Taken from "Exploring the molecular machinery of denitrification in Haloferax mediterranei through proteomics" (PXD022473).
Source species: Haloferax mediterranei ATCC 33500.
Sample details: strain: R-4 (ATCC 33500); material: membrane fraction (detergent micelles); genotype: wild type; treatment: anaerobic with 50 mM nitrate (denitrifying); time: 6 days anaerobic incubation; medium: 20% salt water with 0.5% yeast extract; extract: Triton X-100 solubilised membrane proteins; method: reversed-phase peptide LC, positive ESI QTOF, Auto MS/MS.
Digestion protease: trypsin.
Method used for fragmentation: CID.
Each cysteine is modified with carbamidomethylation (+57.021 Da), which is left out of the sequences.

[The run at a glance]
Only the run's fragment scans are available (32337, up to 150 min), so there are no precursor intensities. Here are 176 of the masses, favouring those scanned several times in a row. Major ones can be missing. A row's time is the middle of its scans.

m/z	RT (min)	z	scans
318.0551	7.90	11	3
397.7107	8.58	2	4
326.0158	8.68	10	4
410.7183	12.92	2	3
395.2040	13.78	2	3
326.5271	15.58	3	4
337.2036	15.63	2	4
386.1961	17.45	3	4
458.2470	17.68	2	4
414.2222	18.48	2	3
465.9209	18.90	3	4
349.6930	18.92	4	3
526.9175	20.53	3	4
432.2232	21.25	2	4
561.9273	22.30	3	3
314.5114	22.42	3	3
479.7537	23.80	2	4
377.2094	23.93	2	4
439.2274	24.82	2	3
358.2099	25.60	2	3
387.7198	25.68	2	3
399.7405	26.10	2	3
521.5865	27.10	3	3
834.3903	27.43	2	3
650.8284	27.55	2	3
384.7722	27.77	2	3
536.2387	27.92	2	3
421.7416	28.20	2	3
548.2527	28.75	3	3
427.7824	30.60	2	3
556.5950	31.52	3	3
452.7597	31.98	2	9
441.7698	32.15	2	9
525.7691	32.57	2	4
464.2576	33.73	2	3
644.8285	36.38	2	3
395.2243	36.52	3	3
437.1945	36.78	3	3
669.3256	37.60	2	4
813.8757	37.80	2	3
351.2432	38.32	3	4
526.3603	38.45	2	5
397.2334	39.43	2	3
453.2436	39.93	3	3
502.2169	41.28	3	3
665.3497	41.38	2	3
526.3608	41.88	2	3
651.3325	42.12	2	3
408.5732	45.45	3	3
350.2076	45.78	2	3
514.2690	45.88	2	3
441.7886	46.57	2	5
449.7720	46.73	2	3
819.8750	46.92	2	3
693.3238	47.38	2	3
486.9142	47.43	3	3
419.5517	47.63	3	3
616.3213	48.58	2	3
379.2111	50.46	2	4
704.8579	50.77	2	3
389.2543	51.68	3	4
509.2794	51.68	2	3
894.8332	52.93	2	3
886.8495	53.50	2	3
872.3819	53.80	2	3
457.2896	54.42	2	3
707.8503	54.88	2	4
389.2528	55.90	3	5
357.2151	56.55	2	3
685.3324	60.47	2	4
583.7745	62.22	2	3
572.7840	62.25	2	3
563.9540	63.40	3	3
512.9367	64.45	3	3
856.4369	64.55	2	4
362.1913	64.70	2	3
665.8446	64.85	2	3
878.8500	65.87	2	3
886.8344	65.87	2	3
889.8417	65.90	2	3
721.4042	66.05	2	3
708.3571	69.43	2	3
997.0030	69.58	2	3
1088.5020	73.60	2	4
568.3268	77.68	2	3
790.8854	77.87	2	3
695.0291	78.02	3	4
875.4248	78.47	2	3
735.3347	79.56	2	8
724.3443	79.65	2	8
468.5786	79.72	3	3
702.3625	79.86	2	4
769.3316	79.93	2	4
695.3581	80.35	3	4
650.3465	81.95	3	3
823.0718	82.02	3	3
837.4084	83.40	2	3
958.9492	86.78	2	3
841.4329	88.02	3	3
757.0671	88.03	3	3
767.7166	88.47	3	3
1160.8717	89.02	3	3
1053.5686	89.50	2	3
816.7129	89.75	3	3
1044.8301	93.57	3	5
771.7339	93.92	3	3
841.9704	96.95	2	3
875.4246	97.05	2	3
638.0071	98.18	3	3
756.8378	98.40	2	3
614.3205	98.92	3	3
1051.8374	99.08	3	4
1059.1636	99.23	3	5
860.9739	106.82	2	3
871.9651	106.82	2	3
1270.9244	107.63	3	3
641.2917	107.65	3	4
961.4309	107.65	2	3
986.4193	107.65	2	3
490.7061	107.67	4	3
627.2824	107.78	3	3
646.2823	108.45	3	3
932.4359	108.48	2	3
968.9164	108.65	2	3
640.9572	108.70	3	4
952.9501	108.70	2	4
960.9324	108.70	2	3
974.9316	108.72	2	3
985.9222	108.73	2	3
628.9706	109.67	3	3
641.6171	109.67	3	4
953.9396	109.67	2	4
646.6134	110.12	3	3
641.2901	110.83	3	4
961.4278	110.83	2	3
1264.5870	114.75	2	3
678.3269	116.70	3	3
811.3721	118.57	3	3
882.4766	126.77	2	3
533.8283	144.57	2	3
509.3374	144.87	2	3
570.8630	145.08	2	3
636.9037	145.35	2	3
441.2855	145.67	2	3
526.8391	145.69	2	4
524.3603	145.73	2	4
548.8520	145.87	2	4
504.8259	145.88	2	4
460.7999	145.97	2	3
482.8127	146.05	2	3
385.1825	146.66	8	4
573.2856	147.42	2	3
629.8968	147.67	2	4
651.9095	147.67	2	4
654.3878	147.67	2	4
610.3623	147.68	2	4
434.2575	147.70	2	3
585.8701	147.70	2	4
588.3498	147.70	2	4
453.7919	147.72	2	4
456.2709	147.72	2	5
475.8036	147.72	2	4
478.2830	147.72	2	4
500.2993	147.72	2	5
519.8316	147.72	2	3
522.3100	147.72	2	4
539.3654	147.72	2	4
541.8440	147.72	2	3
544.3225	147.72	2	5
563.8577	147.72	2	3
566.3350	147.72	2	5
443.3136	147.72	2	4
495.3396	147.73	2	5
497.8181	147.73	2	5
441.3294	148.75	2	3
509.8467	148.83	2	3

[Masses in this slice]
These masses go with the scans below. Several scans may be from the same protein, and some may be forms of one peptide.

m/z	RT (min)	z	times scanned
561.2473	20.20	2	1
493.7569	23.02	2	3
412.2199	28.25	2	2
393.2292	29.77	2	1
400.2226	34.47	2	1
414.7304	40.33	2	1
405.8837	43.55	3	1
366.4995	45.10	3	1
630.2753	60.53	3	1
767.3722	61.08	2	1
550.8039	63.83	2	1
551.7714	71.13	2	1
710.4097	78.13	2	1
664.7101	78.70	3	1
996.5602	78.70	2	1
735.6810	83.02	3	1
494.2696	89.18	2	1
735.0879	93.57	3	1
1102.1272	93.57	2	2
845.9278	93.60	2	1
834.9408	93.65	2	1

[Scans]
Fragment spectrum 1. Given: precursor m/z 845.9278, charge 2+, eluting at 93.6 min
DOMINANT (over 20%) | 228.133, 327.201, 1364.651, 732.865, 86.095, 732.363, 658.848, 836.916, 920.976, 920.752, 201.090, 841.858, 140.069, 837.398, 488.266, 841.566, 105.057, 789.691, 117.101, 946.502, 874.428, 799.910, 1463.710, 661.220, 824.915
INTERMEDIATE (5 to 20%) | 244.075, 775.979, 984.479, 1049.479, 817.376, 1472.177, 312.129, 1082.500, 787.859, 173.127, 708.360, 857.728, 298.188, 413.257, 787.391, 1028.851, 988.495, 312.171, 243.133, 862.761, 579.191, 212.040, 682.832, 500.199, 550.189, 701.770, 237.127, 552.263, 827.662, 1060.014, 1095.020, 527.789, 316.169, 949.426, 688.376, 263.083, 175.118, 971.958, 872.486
Fragment matches: no assignments
Sequences that fit: unidentified

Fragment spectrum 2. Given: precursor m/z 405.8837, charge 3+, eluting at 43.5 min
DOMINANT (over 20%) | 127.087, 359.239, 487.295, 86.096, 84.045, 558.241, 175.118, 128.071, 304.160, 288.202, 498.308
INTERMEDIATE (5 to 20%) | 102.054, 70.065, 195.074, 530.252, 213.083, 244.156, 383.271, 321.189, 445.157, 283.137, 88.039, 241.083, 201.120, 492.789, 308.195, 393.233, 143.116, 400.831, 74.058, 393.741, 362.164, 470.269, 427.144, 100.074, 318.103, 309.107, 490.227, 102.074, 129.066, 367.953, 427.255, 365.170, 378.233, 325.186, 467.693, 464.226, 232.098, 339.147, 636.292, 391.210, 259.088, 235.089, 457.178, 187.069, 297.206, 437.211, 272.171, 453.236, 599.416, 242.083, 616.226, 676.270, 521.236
Fragment matches:
175.118 → y1
304.160 → y2
490.227 → y4
383.271 → b3
498.308 → b4
127.087 → b2-NH3 2+
84.045 → Imm-E-H2O
86.096 → Imm-L/I
88.039 → Imm-D
102.054 → Imm-E
Sequences that fit:
* RLIDLDADER (confidence 99%)
Source protein: Small ribosomal subunit protein uS10 (rps10P, I3R1H4)

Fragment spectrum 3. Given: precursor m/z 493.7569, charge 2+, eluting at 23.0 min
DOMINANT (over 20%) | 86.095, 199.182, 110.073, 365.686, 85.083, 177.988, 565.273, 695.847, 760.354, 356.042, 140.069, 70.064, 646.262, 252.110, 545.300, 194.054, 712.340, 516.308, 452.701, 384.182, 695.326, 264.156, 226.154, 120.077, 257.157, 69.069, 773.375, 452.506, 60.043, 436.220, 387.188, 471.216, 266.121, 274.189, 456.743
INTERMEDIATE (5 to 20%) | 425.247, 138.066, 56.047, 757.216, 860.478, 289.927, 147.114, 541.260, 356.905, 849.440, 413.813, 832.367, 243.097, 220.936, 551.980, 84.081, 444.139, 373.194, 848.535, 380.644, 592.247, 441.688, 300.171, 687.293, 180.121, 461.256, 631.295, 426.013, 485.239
Fragment matches: no assignments
Sequences that fit: unknown

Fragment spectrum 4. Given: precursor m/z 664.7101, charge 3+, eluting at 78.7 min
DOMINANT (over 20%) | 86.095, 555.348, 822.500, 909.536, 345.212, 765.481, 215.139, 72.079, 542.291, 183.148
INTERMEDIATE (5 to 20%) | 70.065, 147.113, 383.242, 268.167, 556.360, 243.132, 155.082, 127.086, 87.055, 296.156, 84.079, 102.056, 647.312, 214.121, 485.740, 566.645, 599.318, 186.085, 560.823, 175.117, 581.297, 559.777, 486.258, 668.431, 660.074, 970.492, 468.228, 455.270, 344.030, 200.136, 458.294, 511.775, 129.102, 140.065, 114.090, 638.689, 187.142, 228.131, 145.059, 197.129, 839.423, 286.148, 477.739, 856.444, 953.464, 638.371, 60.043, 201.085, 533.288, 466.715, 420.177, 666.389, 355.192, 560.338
Fragment matches:
147.113 → y1
345.212 → y3
458.294 → y4
555.348 → y5
668.431 → y6
765.481 → y7
383.242 → y7 2+
822.500 → y8
909.536 → y9
455.270 → y9 2+
243.132 → b2
599.318 → b5
856.444 → b8
970.492 → b9
542.291 → b10 2+
129.102 → y1-H2O
638.371 → y13-NH3 2+
296.156 → b3-H2O
581.297 → b5-H2O
839.423 → b8-NH3
953.464 → b9-NH3
533.288 → b10-H2O 2+
102.056 → a1
215.139 → a2
127.086 → internal GP-CO
145.059 → internal SG
155.082 → internal GP
186.085 → internal AN
228.131 → internal NL
286.148 → internal NK(carb)
70.065 → Imm-P
72.079 → Imm-V
86.095 → Imm-L/I
87.055 → Imm-N
Sequences that fit:
* EIANK(carb)TGVNLSGPIPLPTK (confidence 90%)
Source protein: Small ribosomal subunit protein uS10 (rps10P, I3R1H4)

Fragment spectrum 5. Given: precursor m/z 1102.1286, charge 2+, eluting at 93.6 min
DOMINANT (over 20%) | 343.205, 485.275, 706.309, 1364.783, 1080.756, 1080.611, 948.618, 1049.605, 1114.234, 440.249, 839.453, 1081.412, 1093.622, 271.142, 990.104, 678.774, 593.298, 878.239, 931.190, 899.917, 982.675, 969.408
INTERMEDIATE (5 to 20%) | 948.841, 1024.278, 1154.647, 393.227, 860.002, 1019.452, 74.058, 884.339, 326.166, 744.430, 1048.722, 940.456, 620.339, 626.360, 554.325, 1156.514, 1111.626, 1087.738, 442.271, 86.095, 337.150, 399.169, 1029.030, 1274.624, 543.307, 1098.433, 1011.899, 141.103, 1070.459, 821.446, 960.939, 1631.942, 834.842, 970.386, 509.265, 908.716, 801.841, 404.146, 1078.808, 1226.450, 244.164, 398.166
Fragment matches:
343.205 → y3
442.271 → y4
1154.647 → y10
1364.783 → y12
1631.942 → y15
860.002 → y16 2+
485.275 → b5
839.453 → b9
1049.605 → b11
821.446 → b9-H2O
1093.622 → precursor-NH3 2+
74.058 → Imm-T
86.095 → Imm-L/I
Sequences that fit:
* TGVNLSGPIPLPTK(carb)TLEVPAR (confidence 35%)
Source protein: Small ribosomal subunit protein uS10 (rps10P, I3R1H4), if the peptide is right

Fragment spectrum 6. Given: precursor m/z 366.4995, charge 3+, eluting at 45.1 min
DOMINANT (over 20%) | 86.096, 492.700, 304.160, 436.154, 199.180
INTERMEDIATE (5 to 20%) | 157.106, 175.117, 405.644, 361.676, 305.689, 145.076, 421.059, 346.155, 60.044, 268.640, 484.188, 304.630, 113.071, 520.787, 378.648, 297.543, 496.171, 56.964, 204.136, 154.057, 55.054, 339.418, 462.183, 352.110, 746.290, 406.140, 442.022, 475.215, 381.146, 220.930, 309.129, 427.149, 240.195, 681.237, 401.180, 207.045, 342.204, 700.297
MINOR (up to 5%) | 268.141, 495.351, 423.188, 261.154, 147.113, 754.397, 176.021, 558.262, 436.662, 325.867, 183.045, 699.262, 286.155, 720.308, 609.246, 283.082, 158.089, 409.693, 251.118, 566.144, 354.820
Fragment matches:
175.117 → y1
304.160 → y2
378.648 → y6 2+
436.154 → y7 2+
492.700 → y8 2+
342.204 → b3
158.089 → y1-NH3
286.155 → y2-H2O
401.180 → y3-H2O
427.149 → y7-H2O 2+
484.188 → y8-NH3 2+
199.180 → a2
86.096 → Imm-L/I
Sequences that fit:
* LIDLDADER plus a calcium ion in place of two protons (+37.947 Da), site not determined (confidence 90%)
Source protein: Small ribosomal subunit protein uS10 (rps10P, I3R1H4)

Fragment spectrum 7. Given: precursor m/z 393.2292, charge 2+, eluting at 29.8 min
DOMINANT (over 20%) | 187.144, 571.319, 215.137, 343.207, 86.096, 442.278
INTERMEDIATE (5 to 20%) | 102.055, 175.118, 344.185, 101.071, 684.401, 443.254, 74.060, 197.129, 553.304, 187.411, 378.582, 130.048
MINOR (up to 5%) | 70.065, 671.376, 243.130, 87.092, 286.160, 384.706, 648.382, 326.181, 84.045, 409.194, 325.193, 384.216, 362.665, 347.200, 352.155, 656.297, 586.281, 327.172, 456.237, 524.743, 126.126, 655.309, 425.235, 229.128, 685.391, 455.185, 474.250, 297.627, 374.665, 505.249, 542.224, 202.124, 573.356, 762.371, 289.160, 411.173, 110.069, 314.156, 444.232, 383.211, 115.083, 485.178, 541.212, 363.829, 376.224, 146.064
Fragment matches:
175.118 → y1
343.207 → y3
442.278 → y4
571.319 → y5
286.160 → y5 2+
684.401 → y6
215.137 → b2
344.185 → b3
443.254 → b4
229.128 → y2-NH3
326.181 → y3-NH3
553.304 → y5-H2O
197.129 → b2-H2O
425.235 → b4-H2O
74.060 → a1
187.144 → a2
70.065 → Imm-P
84.045 → Imm-E-H2O
86.096 → Imm-L/I
102.055 → Imm-E
Sequences that fit:
* TLEVPAR (confidence 99%)
Source protein: Small ribosomal subunit protein uS10 (rps10P, I3R1H4)

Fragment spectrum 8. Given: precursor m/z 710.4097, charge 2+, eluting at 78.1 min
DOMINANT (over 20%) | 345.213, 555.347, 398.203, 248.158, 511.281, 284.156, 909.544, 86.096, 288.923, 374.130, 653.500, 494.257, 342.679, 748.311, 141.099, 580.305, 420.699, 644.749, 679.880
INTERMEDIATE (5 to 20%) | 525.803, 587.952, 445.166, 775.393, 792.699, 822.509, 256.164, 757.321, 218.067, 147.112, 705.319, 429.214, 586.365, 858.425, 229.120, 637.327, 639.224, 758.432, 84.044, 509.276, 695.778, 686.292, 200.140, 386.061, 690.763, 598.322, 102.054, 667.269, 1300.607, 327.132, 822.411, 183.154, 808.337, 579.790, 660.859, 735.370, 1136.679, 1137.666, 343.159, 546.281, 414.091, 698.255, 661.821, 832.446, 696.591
Relative to scan 4, this peptide measures about 572.30 Da lighter. Shared peaks include that scan's y1, y3, y5, y8 and y9.
Fragment matches:
147.112 → y1
248.158 → y2
345.213 → y3
555.347 → y5
822.509 → y8
909.544 → y9
1136.679 → y11
284.156 → b3
398.203 → b4
511.281 → b5
598.322 → b6
494.257 → b5-NH3
580.305 → b6-H2O
637.327 → b7-H2O
735.370 → b8-NH3
256.164 → a3
86.096 → Imm-L/I
Sequences that fit:
* (+26)-TGVNLSGPIPLPTK (confidence 90%)
Source protein: Small ribosomal subunit protein uS10 (rps10P, I3R1H4)

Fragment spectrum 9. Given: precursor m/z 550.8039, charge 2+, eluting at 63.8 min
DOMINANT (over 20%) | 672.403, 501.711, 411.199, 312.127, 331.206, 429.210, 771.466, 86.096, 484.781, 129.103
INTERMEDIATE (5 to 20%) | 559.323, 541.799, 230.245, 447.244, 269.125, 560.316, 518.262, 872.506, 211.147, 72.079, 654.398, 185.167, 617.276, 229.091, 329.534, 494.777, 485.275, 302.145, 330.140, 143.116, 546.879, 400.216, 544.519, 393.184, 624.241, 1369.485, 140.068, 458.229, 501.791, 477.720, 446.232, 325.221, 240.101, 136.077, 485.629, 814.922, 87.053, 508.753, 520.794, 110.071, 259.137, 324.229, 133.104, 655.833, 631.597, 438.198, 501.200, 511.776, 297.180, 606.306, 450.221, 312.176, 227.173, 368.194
Fragment matches:
331.206 → y3
446.232 → y4
559.323 → y5
672.403 → y6
771.466 → y7
872.506 → y8
229.091 → b2
330.140 → b3
429.210 → b4
654.398 → y6-H2O
484.781 → y9-H2O 2+
485.275 → y9-NH3 2+
312.127 → b3-H2O
411.199 → b4-H2O
302.145 → a3
541.799 → precursor-H2O 2+
227.173 → internal LI
72.079 → Imm-V
86.096 → Imm-L/I
Sequences that fit:
* (carb)-ANTVLIDGVR (confidence 85%)
Source protein: Acetyl-CoA acetyltransferase (yqeF, I3RAB8)

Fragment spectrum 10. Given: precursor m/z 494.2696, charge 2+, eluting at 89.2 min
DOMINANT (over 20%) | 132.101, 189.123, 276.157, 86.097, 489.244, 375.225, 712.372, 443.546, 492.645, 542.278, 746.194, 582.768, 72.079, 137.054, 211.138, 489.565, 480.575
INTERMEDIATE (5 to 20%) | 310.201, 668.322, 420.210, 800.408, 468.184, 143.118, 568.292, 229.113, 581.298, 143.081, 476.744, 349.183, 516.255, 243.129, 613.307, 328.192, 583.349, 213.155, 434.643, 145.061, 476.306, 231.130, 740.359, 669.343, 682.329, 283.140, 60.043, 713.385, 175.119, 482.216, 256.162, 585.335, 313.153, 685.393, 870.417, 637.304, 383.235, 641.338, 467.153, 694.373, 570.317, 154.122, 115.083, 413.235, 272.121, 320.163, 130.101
Fragment matches:
132.101 → y1
189.123 → y2
276.157 → y3
375.225 → y4
143.081 → b2
256.162 → b3
585.335 → y6-H2O
482.216 → b5-H2O
694.373 → b7-H2O
60.043 → Imm-S
72.079 → Imm-V
86.097 → Imm-L/I
Sequences that fit:
* AALEDLVSGL (confidence 99%)
Source protein: Triosephosphate isomerase (tpiA, I3R4B5)

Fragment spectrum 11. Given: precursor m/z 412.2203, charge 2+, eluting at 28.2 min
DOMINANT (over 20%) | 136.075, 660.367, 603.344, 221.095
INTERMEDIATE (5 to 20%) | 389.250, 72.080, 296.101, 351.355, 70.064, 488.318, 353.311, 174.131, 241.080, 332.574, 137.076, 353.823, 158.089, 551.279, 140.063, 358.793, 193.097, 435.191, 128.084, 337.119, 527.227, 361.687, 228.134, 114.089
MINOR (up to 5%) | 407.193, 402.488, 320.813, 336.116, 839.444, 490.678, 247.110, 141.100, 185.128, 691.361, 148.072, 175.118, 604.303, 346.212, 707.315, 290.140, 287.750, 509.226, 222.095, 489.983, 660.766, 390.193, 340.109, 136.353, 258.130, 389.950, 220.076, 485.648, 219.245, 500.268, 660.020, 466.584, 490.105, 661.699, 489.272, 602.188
Fragment matches:
175.118 → y1
389.250 → y3
488.318 → y4
603.344 → y5
660.367 → y6
221.095 → b2
336.116 → b3
435.191 → b4
193.097 → a2
407.193 → a4
72.080 → Imm-V
136.075 → Imm-Y
Sequences that fit:
* YGDVTIR (confidence 99%)
Source protein: Acetyl-CoA acetyltransferase (yqeF, I3RAB8)

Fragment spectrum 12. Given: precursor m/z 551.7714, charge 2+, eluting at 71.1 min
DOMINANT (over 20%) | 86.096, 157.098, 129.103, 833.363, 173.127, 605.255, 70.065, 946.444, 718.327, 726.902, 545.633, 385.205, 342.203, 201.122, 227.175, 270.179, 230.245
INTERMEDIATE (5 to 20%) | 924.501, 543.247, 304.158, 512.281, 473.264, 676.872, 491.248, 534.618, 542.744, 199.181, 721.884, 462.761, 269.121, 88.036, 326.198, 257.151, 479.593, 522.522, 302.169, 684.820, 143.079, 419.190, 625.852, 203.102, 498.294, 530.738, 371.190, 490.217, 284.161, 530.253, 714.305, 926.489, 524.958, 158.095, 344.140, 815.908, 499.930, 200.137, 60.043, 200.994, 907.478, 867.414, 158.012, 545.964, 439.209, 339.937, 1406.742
Compared with scan 2, the neutral mass is about 113.10 Da lighter. Recurring here: that scan's y2 and y4. Shifted by that mass: scan 2's b4 to 385.205 (b3 here).
Fragment matches:
304.158 → y2
419.190 → y3
490.217 → y4
605.255 → y5
718.327 → y6
833.363 → y7
946.444 → y8
157.098 → b1
270.179 → b2
385.205 → b3
498.294 → b4
158.095 → y1-NH3
129.103 → a1
342.203 → internal IDL
86.096 → Imm-L/I
Sequences that fit:
* (carb)-LIDLDADER (confidence 85%)
Source protein: Small ribosomal subunit protein uS10 (rps10P, I3R1H4)

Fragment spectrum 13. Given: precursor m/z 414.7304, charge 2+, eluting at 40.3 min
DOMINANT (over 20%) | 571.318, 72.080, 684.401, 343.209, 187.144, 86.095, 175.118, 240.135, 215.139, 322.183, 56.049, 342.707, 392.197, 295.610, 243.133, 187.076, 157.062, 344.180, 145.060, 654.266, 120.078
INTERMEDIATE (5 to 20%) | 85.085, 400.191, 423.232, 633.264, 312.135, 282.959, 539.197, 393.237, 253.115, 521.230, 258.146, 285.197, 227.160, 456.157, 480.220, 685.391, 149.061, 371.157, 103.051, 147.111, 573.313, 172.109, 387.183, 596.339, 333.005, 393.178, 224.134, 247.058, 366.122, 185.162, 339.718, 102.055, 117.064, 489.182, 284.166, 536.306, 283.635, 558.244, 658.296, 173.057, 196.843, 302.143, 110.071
Against scan 7, this peptide measures about 43.00 Da heavier. Shared peaks include that scan's y1, y3, y5 and y6. Shifted by that mass: that scan's b2 to 258.146, b3 to 387.183.
Fragment matches:
175.118 → y1
343.209 → y3
571.318 → y5
684.401 → y6
342.707 → y6 2+
145.060 → b1
258.146 → b2
387.183 → b3
240.135 → b2-H2O
117.064 → a1
72.080 → Imm-V
86.095 → Imm-L/I
102.055 → Imm-E
Sequences that fit:
* (carb)-TLEVPAR (confidence 90%)
Source protein: Small ribosomal subunit protein uS10 (rps10P, I3R1H4)

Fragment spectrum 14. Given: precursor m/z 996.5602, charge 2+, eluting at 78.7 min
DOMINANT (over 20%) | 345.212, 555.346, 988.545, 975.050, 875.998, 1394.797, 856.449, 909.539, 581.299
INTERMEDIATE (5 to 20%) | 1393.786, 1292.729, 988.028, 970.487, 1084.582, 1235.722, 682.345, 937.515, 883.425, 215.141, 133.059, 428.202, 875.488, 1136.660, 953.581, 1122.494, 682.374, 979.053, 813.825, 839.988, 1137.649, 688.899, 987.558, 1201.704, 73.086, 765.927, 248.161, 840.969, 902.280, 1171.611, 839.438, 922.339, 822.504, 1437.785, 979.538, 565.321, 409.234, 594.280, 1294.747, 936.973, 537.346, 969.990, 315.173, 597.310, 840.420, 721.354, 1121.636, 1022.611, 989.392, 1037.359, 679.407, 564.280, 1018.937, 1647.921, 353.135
Fragment matches:
248.161 → y2
345.212 → y3
555.346 → y5
822.504 → y8
909.539 → y9
1022.611 → y10
1136.660 → y11
1235.722 → y12
1292.729 → y13
1393.786 → y14
839.988 → y16 2+
875.488 → y17 2+
856.449 → b8
970.487 → b9
1437.785 → b14
1647.921 → b16
537.346 → y5-H2O
688.899 → y14-NH3 2+
581.299 → b5-H2O
682.345 → b6-H2O
839.438 → b8-NH3
215.141 → a2
987.558 → precursor-H2O 2+
988.028 → precursor-NH3 2+
875.998 → y17 2+ iso1
1394.797 → y14 iso1
Sequences that fit:
* EIANK(carb)TGVNLSGPIPLPTK (confidence 30%)
* (carb)-EIANKTGVNLSGPIPLPTK (confidence 25%)
Source protein: Small ribosomal subunit protein uS10 (rps10P, I3R1H4), if the peptide is right

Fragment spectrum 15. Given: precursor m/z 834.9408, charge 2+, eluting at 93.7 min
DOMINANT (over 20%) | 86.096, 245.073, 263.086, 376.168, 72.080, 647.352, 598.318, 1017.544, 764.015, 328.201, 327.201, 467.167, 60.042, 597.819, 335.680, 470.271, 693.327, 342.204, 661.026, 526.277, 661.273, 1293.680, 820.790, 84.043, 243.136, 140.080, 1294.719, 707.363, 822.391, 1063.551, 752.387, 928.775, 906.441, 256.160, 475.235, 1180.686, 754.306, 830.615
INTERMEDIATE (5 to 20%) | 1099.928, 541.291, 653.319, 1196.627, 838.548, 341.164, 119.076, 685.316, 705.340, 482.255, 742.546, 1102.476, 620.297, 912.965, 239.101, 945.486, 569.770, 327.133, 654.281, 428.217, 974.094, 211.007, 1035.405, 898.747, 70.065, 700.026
Fragment matches:
263.086 → y2
376.168 → y3
475.235 → y4
327.201 → b3
653.319 → b6
752.387 → b7
245.073 → y2-H2O
822.391 → b8-NH3
70.065 → Imm-P
72.080 → Imm-V
84.043 → Imm-E-H2O
86.096 → Imm-L/I
Sequences that fit:
* VQVPNDVSIEIVLED (confidence 90%)
Source protein: Small ribosomal subunit protein uS10 (rps10P, I3R1H4)

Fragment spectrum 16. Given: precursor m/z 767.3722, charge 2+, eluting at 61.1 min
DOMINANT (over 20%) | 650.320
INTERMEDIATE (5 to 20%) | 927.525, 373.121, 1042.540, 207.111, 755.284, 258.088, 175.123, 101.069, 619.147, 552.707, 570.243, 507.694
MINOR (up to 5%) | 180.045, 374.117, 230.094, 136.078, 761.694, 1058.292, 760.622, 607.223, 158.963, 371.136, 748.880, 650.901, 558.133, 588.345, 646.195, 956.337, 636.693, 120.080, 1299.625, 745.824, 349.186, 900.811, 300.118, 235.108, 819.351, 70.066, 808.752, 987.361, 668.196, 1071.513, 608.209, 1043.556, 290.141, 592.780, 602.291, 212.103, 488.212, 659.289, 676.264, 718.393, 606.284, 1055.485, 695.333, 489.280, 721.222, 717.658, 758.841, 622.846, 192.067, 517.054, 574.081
Fragment matches:
489.280 → y5
588.345 → y6
927.525 → y9
1042.540 → y10
1299.625 → y12
650.320 → y12 2+
235.108 → b2
607.223 → b5
592.780 → y11-H2O 2+
207.111 → a2
230.094 → internal PC-CO
258.088 → internal PC
70.066 → Imm-P
136.078 → Imm-Y
Sequences that fit:
* AYPCDPIEVATAAR (confidence 90%)
Source protein: Triosephosphate isomerase (tpiA, I3R4B5)

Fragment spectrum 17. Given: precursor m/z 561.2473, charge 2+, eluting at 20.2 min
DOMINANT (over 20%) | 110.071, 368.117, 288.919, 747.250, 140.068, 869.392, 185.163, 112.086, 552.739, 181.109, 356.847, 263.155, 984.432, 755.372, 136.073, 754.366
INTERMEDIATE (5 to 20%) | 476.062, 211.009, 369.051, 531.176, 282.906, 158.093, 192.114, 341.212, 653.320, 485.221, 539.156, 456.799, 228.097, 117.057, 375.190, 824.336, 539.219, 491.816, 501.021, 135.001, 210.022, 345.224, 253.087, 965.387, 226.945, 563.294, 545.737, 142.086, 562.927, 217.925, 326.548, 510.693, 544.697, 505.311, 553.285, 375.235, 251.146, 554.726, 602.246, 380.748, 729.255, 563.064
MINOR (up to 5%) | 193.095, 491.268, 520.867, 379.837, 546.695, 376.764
Fragment matches:
375.235 → y3
653.320 → y5
754.366 → y6
869.392 → y7
368.117 → b3
747.250 → b6
158.093 → y1-NH3
110.071 → Imm-H
112.086 → Imm-R-NH3
136.073 → Imm-Y
Sequences that fit:
* HDDTYDLSR (confidence 99%)
Source protein: Acetyl-CoA acetyltransferase (yqeF, I3RAB8)

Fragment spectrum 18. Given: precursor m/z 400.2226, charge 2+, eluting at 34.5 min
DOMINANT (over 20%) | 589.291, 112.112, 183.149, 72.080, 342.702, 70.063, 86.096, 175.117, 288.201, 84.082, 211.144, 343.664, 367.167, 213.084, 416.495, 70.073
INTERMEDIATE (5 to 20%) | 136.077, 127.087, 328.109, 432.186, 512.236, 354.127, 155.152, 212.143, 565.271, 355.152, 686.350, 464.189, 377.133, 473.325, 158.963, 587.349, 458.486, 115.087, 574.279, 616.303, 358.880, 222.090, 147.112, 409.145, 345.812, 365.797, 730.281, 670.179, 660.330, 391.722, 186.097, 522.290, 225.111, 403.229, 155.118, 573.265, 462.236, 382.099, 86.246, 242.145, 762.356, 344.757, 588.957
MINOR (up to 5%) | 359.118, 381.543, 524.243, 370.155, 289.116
Fragment matches:
175.117 → y1
288.201 → y2
587.349 → y5
342.702 → y6 2+
213.084 → b2
328.109 → b3
512.236 → b5
70.063 → Imm-P
86.096 → Imm-L/I
Sequences that fit:
* DPDALIR (confidence 50%)
Source protein: Probable ribosomal RNA small subunit methyltransferase A (ksgA, I3R874), if the peptide is right

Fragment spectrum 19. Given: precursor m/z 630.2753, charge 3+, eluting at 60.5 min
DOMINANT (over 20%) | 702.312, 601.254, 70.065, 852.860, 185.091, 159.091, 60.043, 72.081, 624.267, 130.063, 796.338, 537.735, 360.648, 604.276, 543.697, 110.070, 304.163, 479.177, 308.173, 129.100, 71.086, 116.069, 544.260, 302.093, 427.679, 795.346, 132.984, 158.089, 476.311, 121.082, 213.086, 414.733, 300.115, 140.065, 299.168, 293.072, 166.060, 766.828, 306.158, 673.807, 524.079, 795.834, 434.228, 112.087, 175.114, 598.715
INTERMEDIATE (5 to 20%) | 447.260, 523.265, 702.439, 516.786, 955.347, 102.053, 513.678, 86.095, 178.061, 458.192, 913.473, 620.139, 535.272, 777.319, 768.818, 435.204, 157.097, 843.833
Fragment matches:
306.158 → y2
435.204 → y3
673.807 → y10 2+
702.312 → y11 2+
766.828 → y12 2+
795.346 → y13 2+
852.860 → y14 2+
601.254 → y15 3+
185.091 → b2
300.115 → b3
157.097 → a2
624.267 → precursor-H2O 3+
70.065 → Imm-P
110.070 → Imm-H
112.087 → Imm-R-NH3
159.091 → Imm-W
Sequences that fit:
* SPDGEGTATWEHWEMR (confidence 90%)
Source protein: Small ribosomal subunit protein uS10 (rps10P, I3R1H4)

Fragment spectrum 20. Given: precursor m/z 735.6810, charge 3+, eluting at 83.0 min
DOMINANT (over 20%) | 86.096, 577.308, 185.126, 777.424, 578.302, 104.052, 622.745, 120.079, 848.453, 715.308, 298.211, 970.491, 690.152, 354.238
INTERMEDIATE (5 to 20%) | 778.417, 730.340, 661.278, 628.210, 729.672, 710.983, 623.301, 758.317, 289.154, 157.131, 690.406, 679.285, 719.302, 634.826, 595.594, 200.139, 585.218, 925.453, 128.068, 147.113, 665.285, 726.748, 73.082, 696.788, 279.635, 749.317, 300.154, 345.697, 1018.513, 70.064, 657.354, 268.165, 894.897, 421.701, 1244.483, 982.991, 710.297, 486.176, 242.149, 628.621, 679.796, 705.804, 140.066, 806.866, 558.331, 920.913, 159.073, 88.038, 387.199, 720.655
Fragment matches:
577.308 → y5
289.154 → y5 2+
690.406 → y6
345.697 → y6 2+
777.424 → y7
848.453 → y8
1244.483 → b12
622.745 → b12 2+
679.285 → b13 2+
758.317 → b15 2+
705.804 → b14-H2O 2+
749.317 → b15-H2O 2+
88.038 → a1
729.672 → precursor-H2O 3+
157.131 → internal LA-CO
185.126 → internal LA
300.154 → internal DLA
70.064 → Imm-P
86.096 → Imm-L/I
104.052 → Imm-M
120.079 → Imm-F
Sequences that fit:
* DGGPRPDSTMDDLASLPSAFR (confidence 90%)
Source protein: Acetyl-CoA acetyltransferase (yqeF, I3RAB8)

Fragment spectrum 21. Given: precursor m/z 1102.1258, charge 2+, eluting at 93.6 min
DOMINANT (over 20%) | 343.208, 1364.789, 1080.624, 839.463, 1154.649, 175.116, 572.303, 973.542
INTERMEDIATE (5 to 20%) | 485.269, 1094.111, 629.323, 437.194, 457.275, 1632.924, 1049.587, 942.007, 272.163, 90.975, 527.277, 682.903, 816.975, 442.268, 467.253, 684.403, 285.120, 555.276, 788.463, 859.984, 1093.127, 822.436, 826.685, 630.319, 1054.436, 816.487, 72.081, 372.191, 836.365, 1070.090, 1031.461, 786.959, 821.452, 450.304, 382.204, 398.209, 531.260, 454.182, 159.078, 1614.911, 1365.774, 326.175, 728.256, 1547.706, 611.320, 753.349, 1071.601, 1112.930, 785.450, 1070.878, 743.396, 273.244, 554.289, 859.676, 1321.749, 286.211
Fragment matches: no assignments
Sequences that fit: unassigned

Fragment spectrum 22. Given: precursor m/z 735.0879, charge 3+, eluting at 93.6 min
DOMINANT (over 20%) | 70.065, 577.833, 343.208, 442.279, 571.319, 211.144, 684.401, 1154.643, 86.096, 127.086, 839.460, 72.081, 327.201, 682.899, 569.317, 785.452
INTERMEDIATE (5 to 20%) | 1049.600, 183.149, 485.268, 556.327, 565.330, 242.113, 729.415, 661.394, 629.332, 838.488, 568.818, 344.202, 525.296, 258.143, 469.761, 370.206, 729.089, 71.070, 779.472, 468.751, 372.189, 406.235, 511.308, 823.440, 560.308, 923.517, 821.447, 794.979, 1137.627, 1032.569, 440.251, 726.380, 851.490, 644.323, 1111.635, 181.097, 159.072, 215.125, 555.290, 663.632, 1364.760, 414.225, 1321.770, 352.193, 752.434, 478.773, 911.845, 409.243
Compared with scan 13, this peptide measures about 1374.80 Da heavier. The peaks in common include scan 13's y3, y5 and y6.
Fragment matches:
343.208 → y3
442.279 → y4
571.319 → y5
684.401 → y6
785.452 → y7
478.773 → y8 2+
1154.643 → y10
577.833 → y10 2+
682.899 → y12 2+
258.143 → b3
372.189 → b4
485.268 → b5
629.332 → b7
726.380 → b8
839.460 → b9
1049.600 → b11
1137.627 → y10-NH3
568.818 → y10-H2O 2+
569.317 → y10-NH3 2+
851.490 → y16-NH3 2+
821.447 → b9-H2O
1032.569 → b11-NH3
729.089 → precursor-H2O 3+
729.415 → precursor-NH3 3+
183.149 → internal PI-CO
211.144 → internal PI
242.113 → internal SGP
327.201 → internal VNL
370.206 → internal PTK(carb)
409.243 → internal PLPT
70.065 → Imm-P
72.081 → Imm-V
86.096 → Imm-L/I
71.070 → Imm-P iso1
Sequences that fit:
* TGVNLSGPIPLPTK(carb)TLEVPAR (confidence 90%)
Source protein: Small ribosomal subunit protein uS10 (rps10P, I3R1H4)

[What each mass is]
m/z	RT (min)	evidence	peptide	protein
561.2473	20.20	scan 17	HDDTYDLSR	yqeF
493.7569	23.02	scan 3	not assigned	-
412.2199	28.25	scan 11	YGDVTIR	yqeF
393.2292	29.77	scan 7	TLEVPAR	rps10P
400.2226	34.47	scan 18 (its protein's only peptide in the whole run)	DPDALIR (uncertain)	ksgA, if the peptide is right (rests on one peptide)
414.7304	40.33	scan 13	(carb)-TLEVPAR	rps10P
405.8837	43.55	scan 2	RLIDLDADER	rps10P
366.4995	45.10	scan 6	LIDLDADER, carrying a calcium ion in place of two protons (+37.947 Da) at an undetermined site	rps10P
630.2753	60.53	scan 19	SPDGEGTATWEHWEMR	rps10P
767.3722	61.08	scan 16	AYPCDPIEVATAAR	tpiA
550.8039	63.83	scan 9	(carb)-ANTVLIDGVR	yqeF
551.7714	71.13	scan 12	(carb)-LIDLDADER	rps10P
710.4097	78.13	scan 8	(+26)-TGVNLSGPIPLPTK	rps10P
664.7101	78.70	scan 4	EIANK(carb)TGVNLSGPIPLPTK	rps10P
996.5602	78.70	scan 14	EIANK(carb)TGVNLSGPIPLPTK (only a guess)	rps10P, if the peptide is right
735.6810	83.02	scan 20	DGGPRPDSTMDDLASLPSAFR	yqeF
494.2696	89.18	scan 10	AALEDLVSGL	tpiA
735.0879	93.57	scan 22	TGVNLSGPIPLPTK(carb)TLEVPAR	rps10P
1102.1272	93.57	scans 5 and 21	TGVNLSGPIPLPTK(carb)TLEVPAR (only a guess)	rps10P, if the peptide is right
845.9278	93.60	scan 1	not assigned	-
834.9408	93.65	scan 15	VQVPNDVSIEIVLED	rps10P

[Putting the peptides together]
- Scans 2, 4, 6, 7, 8, 12, 13, 15, 19 and 22: 8 peptides of Small ribosomal subunit protein uS10 (rps10P, I3R1H4). These scans cover residues 25-50, 52-67, 71-80 and 88-102 of its 102 residues. Scans 5 and 14 may belong here too.
- Scans 9, 11, 17 and 20: 4 peptides of Acetyl-CoA acetyltransferase (yqeF, I3RAB8). These scans cover residues 2-11, 134-140, 168-176 and 216-236 of its 392 residues.
- Scans 10 and 16: 2 peptides of Triosephosphate isomerase (tpiA, I3R4B5). These scans cover residues 9-22 and 205-214 of its 214 residues.